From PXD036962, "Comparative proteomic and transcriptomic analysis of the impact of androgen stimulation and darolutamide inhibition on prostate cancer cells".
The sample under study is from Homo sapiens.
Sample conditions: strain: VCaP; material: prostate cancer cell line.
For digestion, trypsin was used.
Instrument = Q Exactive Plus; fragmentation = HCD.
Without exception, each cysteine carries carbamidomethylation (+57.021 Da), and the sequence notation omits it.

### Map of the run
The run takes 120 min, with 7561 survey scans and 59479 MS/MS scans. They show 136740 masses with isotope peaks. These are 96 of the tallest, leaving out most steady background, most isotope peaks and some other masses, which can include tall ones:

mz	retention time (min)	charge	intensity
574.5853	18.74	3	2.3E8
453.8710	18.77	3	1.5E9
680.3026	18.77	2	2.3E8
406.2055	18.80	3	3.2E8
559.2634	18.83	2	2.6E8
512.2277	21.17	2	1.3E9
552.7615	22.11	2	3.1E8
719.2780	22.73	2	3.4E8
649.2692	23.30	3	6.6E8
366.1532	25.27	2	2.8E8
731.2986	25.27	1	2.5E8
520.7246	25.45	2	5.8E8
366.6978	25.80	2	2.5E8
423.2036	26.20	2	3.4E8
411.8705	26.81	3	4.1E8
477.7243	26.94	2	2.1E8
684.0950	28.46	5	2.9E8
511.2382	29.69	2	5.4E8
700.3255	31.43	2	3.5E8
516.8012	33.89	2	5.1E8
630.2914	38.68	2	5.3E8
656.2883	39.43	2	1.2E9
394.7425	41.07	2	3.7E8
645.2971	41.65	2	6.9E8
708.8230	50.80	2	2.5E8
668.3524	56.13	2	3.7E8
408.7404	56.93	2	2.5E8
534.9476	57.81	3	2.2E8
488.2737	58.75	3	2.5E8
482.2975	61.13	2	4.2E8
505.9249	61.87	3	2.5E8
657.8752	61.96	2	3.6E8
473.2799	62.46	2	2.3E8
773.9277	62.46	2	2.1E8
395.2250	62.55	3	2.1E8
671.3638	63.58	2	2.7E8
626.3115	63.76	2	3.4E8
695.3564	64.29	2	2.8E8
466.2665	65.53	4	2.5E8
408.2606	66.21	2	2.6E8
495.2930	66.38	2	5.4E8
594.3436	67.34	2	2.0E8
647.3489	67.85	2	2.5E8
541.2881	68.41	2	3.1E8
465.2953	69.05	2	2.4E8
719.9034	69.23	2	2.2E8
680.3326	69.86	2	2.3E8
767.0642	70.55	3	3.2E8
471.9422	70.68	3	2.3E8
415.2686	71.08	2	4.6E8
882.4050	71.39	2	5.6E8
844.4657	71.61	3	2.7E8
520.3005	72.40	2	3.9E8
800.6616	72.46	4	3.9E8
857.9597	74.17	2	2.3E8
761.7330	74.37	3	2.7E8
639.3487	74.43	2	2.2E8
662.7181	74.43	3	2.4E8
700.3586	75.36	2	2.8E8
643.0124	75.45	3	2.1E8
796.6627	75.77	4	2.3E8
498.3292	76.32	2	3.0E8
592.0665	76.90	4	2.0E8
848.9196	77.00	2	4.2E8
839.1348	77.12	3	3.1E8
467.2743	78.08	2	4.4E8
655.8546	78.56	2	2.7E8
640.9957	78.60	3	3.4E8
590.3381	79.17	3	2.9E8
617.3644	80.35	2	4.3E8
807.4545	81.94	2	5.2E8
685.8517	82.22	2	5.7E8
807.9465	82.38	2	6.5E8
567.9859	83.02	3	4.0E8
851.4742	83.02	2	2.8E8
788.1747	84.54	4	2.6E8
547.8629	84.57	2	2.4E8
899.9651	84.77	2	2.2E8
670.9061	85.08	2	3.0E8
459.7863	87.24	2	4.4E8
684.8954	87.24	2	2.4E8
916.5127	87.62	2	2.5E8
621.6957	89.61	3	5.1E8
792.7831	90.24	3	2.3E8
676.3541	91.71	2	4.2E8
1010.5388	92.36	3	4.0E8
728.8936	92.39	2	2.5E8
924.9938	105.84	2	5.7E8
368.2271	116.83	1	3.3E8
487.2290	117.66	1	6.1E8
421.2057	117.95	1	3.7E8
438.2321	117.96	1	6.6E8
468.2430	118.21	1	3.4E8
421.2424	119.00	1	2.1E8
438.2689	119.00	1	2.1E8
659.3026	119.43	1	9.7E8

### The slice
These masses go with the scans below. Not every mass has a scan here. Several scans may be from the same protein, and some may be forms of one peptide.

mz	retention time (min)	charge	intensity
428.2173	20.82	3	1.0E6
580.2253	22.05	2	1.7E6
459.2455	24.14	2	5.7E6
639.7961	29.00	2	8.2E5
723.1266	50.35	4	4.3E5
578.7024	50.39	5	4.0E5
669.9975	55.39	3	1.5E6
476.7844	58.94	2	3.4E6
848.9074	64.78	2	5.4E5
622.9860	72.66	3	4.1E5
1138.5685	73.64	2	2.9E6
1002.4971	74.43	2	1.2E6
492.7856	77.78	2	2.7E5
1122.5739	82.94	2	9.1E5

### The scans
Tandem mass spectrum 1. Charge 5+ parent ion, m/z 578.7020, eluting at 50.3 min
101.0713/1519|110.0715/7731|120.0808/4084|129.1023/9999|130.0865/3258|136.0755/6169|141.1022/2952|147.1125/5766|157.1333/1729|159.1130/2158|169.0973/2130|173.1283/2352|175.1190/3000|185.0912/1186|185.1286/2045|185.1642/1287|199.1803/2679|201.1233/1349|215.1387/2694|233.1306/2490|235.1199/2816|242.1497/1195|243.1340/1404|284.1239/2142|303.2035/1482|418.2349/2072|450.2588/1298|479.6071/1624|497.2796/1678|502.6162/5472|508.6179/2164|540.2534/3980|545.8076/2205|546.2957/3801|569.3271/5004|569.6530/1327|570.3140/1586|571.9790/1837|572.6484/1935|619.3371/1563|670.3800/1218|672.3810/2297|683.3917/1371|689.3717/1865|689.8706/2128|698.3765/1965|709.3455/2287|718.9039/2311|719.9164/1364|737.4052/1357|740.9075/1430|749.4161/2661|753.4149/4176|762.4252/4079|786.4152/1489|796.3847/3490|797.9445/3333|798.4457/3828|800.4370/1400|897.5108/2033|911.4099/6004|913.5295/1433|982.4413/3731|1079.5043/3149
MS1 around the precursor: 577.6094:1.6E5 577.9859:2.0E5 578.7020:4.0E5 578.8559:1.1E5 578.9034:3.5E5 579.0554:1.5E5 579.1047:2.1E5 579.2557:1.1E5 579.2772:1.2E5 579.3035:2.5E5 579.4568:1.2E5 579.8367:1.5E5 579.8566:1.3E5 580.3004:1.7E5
Best match: KPPRPGAPGHLGSLASLSSPADSYNEGVK, probability 90%
Source protein: Focal adhesion kinase 1 (PTK2, Q05397)
Annotated peaks: immonium H (110.0715), y1-H2O (129.1023), y1-NH3 (130.0865), immonium Y (136.0755), int(AP-CO) (141.1022), y1 (147.1125), int(LA-CO) (157.1333), int(AP) (169.0973), int(SL-CO) (173.1283), int(SP) (185.0912), int(LA) (185.1286), int(SL) (201.1233), int(PAD) (284.1239), y3 (303.2035), b13(3+) (418.2349), b15(3+) (479.6071), b16(3+) (508.6179), y10(2+) (540.2534), b11-H2O(2+) (545.8076), y5 (546.2957), b14(2+) (683.3917), y6 (709.3455), b15(2+) (718.9039), b16-H2O(2+) (753.4149), b16(2+) (762.4252), y7 (796.3847), y8 (911.4099), y9 (982.4413), y10 (1079.5043)

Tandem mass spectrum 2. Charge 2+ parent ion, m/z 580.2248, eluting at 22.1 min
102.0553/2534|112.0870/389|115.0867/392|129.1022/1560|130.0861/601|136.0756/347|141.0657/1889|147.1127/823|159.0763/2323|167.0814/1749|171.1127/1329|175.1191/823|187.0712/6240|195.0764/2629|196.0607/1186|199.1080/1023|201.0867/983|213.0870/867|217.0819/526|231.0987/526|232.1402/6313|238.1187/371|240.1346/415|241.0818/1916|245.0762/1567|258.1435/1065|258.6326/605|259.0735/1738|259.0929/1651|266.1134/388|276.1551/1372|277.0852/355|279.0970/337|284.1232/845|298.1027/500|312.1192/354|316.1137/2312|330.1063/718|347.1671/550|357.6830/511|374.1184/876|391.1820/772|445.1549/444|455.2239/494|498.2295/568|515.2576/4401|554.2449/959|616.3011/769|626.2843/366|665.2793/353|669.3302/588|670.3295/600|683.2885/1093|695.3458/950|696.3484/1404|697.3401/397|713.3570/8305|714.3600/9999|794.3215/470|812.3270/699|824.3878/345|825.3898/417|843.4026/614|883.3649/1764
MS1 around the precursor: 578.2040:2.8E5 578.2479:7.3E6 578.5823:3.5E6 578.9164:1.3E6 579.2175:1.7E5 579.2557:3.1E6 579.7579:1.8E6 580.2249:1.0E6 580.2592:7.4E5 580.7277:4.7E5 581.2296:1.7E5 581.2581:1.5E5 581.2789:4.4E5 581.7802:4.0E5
Best match: EM(ox)AEEYDEK, probability 99%
Source protein: Protein DPCD (DPCD, Q9BVM2)
Annotated peaks: a1 (102.0553), y1-H2O (129.1022), y1-NH3 (130.0861), immonium Y (136.0756), y1 (147.1127), b2-CH4SO (213.0870), y2-H2O (258.1435), b2-H2O (259.0735), y2 (276.1551), b2 (277.0852), b3-CH4SO (284.1232), y3 (391.1820), y4 (554.2449), y5-H2O (665.2793), y5 (683.2885), y6-H2O (794.3215), y6 (812.3270), y7 (883.3649)
Likely interfering peptide: ADEEPTPADGR, 2+, precursor 579.26. Ions: y1 (175.1191), b2 (187.0712), y2 (232.1402), b3 (316.1137), y3 (347.1671), b4 (445.1549), y5 (515.2576), y6 (616.3011), y7 (713.3570)

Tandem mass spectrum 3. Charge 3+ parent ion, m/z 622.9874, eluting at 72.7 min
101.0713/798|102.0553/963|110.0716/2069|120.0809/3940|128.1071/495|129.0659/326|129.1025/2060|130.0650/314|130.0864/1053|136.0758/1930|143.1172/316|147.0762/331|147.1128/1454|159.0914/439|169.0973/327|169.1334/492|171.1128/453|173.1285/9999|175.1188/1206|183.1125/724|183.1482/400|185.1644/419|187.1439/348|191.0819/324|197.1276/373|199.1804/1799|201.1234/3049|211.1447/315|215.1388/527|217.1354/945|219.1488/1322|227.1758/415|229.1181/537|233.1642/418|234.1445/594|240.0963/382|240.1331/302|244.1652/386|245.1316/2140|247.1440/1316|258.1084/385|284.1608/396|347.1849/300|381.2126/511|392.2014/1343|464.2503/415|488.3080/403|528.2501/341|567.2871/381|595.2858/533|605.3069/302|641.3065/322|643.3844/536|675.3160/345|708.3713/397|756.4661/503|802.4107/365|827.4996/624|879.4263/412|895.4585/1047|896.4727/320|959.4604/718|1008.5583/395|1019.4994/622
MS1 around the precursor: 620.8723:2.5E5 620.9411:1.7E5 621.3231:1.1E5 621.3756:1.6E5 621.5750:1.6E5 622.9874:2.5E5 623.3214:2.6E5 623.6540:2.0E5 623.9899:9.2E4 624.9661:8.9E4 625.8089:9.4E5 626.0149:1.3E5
Best match: SITVEQHIGNIFM(ox)FSK, probability 99%
Source protein: Thioredoxin-related transmembrane protein 2 (TMX2, Q9Y320)
Annotated peaks: immonium Q (101.0713), immonium E (102.0553), immonium H (110.0716), immonium F (120.0809), y1-H2O (129.1025), y1-NH3 (130.0864), int(IG-CO) (143.1172), y1 (147.1128), int(IG) (171.1128), a2 (173.1285), b2-H2O (183.1125), int(IT-CO) (187.1439), int(IT-H2O) (197.1276), b2 (201.1234), int(IT) (215.1388), int(VE) (229.1181), y2 (234.1445), int(EQ-H2O) (240.0963), int(EQ) (258.1084), b3-H2O (284.1608), y3 (381.2126), y4-CH4SO (464.2503), y4 (528.2501), y10(2+) (605.3069), y5 (675.3160), y8 (959.4604)

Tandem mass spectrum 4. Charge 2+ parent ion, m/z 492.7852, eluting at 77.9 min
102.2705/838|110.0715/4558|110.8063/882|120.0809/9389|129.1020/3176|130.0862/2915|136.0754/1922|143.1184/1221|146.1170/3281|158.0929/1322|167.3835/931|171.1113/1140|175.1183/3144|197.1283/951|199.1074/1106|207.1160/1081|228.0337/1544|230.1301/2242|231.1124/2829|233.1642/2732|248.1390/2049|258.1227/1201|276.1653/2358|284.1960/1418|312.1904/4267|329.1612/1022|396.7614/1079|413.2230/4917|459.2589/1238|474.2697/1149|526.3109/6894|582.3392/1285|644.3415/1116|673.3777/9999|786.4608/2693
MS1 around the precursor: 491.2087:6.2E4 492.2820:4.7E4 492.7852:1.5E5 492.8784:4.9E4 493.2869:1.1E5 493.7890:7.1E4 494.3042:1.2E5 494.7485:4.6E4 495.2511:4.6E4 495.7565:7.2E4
Best match: (fo)-GLLFLHTR, probability 90%
Source protein: Serine/threonine-protein kinase WNK2 (WNK2, Q9Y3S1)
Annotated peaks: immonium H (110.0715), immonium F (120.0809), y1-NH3 (158.0929), a2 (171.1113), y1 (175.1183), b2 (199.1074), y2 (276.1653), a3 (284.1960), b3 (312.1904), y3 (413.2230), b4 (459.2589), y4 (526.3109), y5 (673.3777), y6 (786.4608)

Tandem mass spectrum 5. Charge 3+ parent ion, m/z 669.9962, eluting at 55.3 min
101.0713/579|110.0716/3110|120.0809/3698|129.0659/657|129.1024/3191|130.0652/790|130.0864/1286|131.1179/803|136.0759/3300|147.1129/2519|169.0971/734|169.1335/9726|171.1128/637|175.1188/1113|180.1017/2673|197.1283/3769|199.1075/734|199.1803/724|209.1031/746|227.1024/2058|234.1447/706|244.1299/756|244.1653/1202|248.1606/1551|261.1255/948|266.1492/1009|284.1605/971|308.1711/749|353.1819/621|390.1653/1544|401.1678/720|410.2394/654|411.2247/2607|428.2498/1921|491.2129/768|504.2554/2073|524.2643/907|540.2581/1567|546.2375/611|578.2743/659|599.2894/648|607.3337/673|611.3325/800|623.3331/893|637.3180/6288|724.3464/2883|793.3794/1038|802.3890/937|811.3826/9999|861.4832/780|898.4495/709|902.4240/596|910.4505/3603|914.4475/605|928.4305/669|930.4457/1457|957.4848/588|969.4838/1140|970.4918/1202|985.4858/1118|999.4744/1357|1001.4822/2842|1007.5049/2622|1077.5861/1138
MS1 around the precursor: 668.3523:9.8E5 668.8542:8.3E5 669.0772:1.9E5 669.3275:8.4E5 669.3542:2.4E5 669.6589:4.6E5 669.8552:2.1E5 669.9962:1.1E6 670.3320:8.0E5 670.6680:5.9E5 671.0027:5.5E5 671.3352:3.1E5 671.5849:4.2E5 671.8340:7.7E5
Best match: LW(diox)AHVYAGAPVSSPEYTK, probability 60%
Source protein: Ubiquitin-conjugating enzyme E2 K (UBE2K, P61086), if the peptide is right
Annotated peaks: int(AG-CO) (101.0713), immonium H (110.0716), int(AG) (129.0659), y1-H2O (129.1024), y1-NH3 (130.0864), immonium Y (136.0759), y1 (147.1129), int(AP) (169.0971), int(PV-CO) (169.1335), int(PV) (197.1283), int(PE-CO) (199.1075), int(AH) (209.1031), int(PE) (227.1024), y2 (248.1606), int(PVS-H2O) (266.1492), int(PVS) (284.1605), int(AHV) (308.1711), int(PEY) (390.1653), int(SSPE) (401.1678), y3 (411.2247), int(PEYT) (491.2129), y9(2+) (504.2554), b4 (540.2581), y5 (637.3180), y6 (724.3464), y7-H2O (793.3794), b6 (802.3890), y7 (811.3826), y8 (910.4505), b8 (930.4457), b9 (1001.4822), y9 (1007.5049)

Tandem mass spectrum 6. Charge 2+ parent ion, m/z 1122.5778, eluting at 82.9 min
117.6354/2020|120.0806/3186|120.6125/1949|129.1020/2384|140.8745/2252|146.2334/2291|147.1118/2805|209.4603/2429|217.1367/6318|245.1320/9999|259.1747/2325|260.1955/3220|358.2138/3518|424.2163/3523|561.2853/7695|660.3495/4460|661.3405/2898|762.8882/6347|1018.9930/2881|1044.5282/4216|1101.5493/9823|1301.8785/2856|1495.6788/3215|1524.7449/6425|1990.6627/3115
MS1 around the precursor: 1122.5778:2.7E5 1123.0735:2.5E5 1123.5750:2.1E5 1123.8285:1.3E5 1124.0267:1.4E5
Best match: IMLFTGGPPTQGPGMVVGDELK, probability 90%
Source protein: Protein transport protein Sec23B (SEC23B, Q15437)
Annotated peaks: immonium F (120.0806), y1-H2O (129.1020), y1 (147.1118), a2 (217.1367), b2 (245.1320), y2 (260.1955), b3 (358.2138), int(PPTQ) (424.2163), y5 (561.2853), y6 (660.3495), y15(2+) (762.8882), y10 (1044.5282), y11 (1101.5493), y15 (1524.7449)

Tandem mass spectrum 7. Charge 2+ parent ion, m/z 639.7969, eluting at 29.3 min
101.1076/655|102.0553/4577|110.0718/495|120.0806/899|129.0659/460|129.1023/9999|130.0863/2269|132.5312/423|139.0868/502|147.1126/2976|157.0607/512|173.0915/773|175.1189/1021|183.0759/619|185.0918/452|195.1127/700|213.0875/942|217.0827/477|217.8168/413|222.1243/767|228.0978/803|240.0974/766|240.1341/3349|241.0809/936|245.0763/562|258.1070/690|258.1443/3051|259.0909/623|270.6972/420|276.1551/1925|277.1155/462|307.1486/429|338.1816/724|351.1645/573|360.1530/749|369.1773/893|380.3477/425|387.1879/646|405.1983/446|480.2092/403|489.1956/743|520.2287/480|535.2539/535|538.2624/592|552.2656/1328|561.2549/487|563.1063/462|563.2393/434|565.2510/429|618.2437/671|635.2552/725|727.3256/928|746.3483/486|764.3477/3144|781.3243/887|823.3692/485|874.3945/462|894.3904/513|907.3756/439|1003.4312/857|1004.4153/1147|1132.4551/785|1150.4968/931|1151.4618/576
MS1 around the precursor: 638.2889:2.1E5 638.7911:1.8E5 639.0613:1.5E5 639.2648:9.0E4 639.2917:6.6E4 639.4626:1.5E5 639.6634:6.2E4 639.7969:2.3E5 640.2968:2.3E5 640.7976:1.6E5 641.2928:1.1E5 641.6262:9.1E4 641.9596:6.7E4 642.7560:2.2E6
Best match: KEQEPDFEEK, probability 99%
Source protein: Zinc finger CCCH domain-containing protein 18 (ZC3H18, Q86VM9)
Annotated peaks: a1 (101.1076), immonium E (102.0553), immonium F (120.0806), y1-H2O (129.1023), y1-NH3 (130.0863), y1 (147.1126), b2-H2O (240.1341), b2 (258.1443), y2 (276.1551), int(PDF) (360.1530), b3-NH3 (369.1773), y3-H2O (387.1879), y3 (405.1983), int(EPDF) (489.1956), y4 (552.2656), int(PDFEE) (618.2437), b6 (727.3256), y6 (764.3477), b7 (874.3945), b8 (1003.4312), y8-NH3 (1004.4153), y9 (1150.4968)

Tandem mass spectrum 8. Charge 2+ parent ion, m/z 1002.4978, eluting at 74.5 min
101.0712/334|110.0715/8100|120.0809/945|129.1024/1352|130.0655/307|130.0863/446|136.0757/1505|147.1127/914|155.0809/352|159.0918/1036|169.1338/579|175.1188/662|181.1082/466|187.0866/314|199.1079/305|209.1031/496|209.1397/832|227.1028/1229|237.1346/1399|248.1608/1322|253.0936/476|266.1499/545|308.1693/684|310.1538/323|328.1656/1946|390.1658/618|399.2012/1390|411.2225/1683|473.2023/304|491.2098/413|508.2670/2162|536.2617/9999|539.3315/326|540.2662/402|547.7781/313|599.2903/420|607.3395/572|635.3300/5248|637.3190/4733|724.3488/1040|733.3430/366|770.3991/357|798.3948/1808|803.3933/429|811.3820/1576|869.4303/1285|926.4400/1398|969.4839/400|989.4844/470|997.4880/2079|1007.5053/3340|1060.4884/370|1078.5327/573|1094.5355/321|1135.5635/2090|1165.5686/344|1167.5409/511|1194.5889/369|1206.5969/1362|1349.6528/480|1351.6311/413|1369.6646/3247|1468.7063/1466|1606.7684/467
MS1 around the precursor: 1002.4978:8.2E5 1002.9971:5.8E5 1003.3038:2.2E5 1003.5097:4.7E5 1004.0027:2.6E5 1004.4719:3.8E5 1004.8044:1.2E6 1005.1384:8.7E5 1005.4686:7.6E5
Best match: (fo)-LWAHVYAGAPVSSPEYTK, probability 90%
Source protein: Ubiquitin-conjugating enzyme E2 K (UBE2K, P61086)
Annotated peaks: immonium H (110.0715), y1-H2O (129.1024), y1-NH3 (130.0863), immonium Y (136.0757), y1 (147.1127), immonium W (159.0918), int(AH-CO) (181.1082), int(PE-CO) (199.1079), int(AH) (209.1031), int(HV-CO) (209.1397), int(PE) (227.1028), int(HV) (237.1346), y2 (248.1608), int(AHV) (308.1693), b2-H2O (310.1538), b2 (328.1656), int(PEY) (390.1658), b3 (399.2012), y3 (411.2225), int(PEYT) (491.2098), a4 (508.2670), b4 (536.2617), y4 (540.2662), b10(2+) (547.7781), b5 (635.3300), y5 (637.3190), y6 (724.3488), a6 (770.3991), b6 (798.3948), y15(2+) (803.3933), y7 (811.3820), b7 (869.4303), y9-H2O (989.4844), b9 (997.4880), y9 (1007.5053), y10 (1078.5327), b10 (1094.5355), y11 (1135.5635), y12 (1206.5969), b13-H2O (1349.6528), y13 (1369.6646)

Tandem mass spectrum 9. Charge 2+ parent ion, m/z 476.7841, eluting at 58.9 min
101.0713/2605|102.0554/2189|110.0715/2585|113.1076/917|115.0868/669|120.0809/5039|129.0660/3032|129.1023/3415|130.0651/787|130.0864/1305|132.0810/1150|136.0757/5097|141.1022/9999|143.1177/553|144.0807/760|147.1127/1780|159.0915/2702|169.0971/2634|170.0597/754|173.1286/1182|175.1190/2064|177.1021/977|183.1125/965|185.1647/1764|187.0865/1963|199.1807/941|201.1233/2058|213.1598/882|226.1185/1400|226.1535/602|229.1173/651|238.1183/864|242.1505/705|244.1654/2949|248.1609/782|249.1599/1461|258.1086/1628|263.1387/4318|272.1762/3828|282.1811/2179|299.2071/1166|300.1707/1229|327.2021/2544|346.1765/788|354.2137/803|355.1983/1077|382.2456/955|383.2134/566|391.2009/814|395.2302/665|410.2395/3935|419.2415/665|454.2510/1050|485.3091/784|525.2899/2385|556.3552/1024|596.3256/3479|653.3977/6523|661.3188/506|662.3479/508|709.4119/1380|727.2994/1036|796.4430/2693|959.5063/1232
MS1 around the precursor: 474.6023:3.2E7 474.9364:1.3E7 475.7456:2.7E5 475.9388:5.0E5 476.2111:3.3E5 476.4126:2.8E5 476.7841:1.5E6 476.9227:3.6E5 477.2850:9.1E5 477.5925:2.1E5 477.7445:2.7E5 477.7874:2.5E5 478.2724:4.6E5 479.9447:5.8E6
Best match: IWPALQPK, probability 99%
Source protein: Serine/threonine-protein kinase WNK2 (WNK2, Q9Y3S1)
Annotated peaks: immonium Q (101.0713), y1-H2O (129.1023), y1-NH3 (130.0864), y1 (147.1127), immonium W (159.0915), y2-H2O (226.1535), y2 (244.1654), a2 (272.1762), int(PAL) (282.1811), b2 (300.1707), y6(2+) (327.2021), y3-H2O (354.2137), y3-NH3 (355.1983), int(PALQ) (410.2395), y4 (485.3091), y6 (653.3977)

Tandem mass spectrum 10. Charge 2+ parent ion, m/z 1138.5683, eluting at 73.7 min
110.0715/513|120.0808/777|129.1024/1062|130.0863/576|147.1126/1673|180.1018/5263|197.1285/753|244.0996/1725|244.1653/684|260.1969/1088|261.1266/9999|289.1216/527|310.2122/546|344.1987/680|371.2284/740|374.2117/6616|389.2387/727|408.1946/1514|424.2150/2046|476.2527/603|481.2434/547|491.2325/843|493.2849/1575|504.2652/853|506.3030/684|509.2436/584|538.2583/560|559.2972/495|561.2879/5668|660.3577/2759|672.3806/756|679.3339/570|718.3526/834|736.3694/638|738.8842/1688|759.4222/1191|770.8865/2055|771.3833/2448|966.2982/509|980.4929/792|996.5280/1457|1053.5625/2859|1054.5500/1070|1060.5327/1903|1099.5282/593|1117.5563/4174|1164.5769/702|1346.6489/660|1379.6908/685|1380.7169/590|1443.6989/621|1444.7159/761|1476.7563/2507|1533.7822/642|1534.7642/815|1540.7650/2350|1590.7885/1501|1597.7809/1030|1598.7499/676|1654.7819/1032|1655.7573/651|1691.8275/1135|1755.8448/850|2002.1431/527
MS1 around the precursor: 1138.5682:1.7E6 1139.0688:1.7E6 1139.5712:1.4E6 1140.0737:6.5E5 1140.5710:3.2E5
Compared with scan 6, the neutral mass is about 31.98 Da heavier. Shared peaks include that scan's y1, y2, y5 and y6.
Best match: IM(ox)LFTGGPPTQGPGM(ox)VVGDELK, probability 99%
Source protein: Protein transport protein Sec23B (SEC23B, Q15437)
Annotated peaks: immonium F (120.0808), y1-H2O (129.1024), y1-NH3 (130.0863), y1 (147.1126), b2-CH4SO (197.1285), y2 (260.1969), b2 (261.1266), b3-CH4SO (310.2122), y3-H2O (371.2284), b3 (374.2117), y3 (389.2387), int(M(ox)LF) (408.1946), int(PPTQ) (424.2150), int(PPTQG) (481.2434), y4 (504.2652), int(M(ox)LFT) (509.2436), int(PTQGPG) (538.2583), y5 (561.2879), y6 (660.3577), b7-H2O (718.3526), b7 (736.3694), y15-CH4SO(2+) (738.8842), y7 (759.4222), y15(2+) (770.8865), y15(2+) isotope (771.3833), y10-CH4SO (996.5280), y11-CH4SO (1053.5625), y10 (1060.5327), y11 (1117.5563), y13 (1346.6489), y14 (1443.6989), y16-CH4SO (1533.7822), y15 (1540.7650), y16 (1597.7809), y18 (1755.8448)

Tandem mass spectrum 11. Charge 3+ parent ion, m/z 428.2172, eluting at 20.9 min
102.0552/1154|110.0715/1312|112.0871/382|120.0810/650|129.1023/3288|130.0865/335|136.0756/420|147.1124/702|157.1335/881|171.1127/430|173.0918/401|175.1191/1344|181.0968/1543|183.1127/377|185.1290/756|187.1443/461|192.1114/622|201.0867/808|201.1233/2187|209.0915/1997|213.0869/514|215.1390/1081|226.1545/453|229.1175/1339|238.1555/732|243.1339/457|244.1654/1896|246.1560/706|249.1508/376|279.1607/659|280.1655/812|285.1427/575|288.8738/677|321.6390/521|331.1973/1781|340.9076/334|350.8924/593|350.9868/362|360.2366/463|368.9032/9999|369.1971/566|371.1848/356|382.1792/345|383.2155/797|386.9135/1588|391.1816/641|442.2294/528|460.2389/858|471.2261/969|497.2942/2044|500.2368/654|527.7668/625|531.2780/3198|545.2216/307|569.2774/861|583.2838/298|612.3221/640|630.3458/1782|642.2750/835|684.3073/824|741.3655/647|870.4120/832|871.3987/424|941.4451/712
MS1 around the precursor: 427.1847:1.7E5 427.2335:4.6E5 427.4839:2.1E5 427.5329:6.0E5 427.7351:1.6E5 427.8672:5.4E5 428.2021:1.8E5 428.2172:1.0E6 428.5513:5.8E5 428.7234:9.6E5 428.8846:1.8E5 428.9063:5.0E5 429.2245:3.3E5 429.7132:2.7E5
Best match: VELAEEDHGRK, probability 99%
Source protein: Serine/threonine-protein kinase WNK2 (WNK2, Q9Y3S1)
Annotated peaks: immonium E (102.0552), immonium H (110.0715), immonium R-NH3 (112.0871), y1-H2O (129.1023), y1-NH3 (130.0865), y1 (147.1124), a2 (201.1233), b2 (229.1175), y4(2+) (249.1508), y3 (360.2366), y6(2+) (371.1848), y8(2+) (471.2261), y4 (497.2942), y9(2+) (527.7668), y10-H2O(2+) (583.2838), y5 (612.3221), y6 (741.3655), y7 (870.4120), y8 (941.4451)

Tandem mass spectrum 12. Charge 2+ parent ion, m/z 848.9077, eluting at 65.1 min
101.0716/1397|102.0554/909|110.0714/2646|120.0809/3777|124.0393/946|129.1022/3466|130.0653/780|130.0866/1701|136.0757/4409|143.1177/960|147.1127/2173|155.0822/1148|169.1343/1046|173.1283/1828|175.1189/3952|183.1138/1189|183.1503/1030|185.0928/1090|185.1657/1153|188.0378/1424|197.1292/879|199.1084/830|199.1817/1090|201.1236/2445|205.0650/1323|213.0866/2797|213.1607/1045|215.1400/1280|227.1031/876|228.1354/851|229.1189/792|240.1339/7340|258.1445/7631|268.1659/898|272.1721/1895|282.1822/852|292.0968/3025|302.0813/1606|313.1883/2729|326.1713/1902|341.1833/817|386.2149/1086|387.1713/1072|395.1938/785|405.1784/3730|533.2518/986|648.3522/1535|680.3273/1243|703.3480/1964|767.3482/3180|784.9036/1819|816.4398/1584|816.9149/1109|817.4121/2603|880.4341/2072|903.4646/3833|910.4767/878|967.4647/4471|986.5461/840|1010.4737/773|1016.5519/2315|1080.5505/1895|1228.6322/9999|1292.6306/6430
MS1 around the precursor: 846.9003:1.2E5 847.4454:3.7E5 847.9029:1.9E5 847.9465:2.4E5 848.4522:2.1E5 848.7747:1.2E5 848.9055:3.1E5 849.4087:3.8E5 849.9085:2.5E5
Best match: LSGM(ox)PDLSLSFM(ox)NPR, probability 99%
Source protein: AP-3 complex subunit mu-1 (AP3M1, Q9Y2T2)
Annotated peaks: immonium F (120.0809), a2 (173.1283), y1 (175.1189), b2-H2O (183.1138), int(PD-CO) (185.0928), b2 (201.1236), int(GM(ox)) (205.0650), int(PD) (213.0866), int(DL) (229.1189), b3-H2O (240.1339), b3 (258.1445), y2 (272.1721), int(SGM(ox)) (292.0968), int(PDL) (326.1713), b4-CH4SO (341.1833), y3 (386.2149), b4-H2O (387.1713), b4 (405.1784), y4 (533.2518), y6-CH4SO (703.3480), y6 (767.3482), y7-CH4SO (816.4398), y7 (880.4341), y8-CH4SO (903.4646), y8 (967.4647), y9-CH4SO (1016.5519), y9 (1080.5505), y11-CH4SO (1228.6322), y11 (1292.6306)

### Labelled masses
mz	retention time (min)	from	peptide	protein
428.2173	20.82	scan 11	VELAEEDHGRK	WNK2
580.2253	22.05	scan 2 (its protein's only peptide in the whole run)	EM(ox)AEEYDEK	DPCD (rests on one peptide)
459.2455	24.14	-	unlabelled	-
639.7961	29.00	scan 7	KEQEPDFEEK	ZC3H18
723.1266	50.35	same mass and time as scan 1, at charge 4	KPPRPGAPGHLGSLASLSSPADSYNEGVK	PTK2
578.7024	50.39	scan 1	KPPRPGAPGHLGSLASLSSPADSYNEGVK	PTK2
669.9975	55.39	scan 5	LW(diox)AHVYAGAPVSSPEYTK (uncertain)	UBE2K, if the peptide is right
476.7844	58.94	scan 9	IWPALQPK	WNK2
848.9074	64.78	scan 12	LSGM(ox)PDLSLSFM(ox)NPR	AP3M1
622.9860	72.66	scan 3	SITVEQHIGNIFM(ox)FSK	TMX2
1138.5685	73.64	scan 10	IM(ox)LFTGGPPTQGPGM(ox)VVGDELK	SEC23B
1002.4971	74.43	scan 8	(fo)-LWAHVYAGAPVSSPEYTK	UBE2K
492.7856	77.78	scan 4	(fo)-GLLFLHTR	WNK2
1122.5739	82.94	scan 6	IMLFTGGPPTQGPGMVVGDELK	SEC23B

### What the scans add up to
- Scans 4, 9 and 11: 3 peptides of Serine/threonine-protein kinase WNK2 (WNK2, Q9Y3S1). These scans cover residues 308-315, 461-471 and 546-553 of its 2297 residues.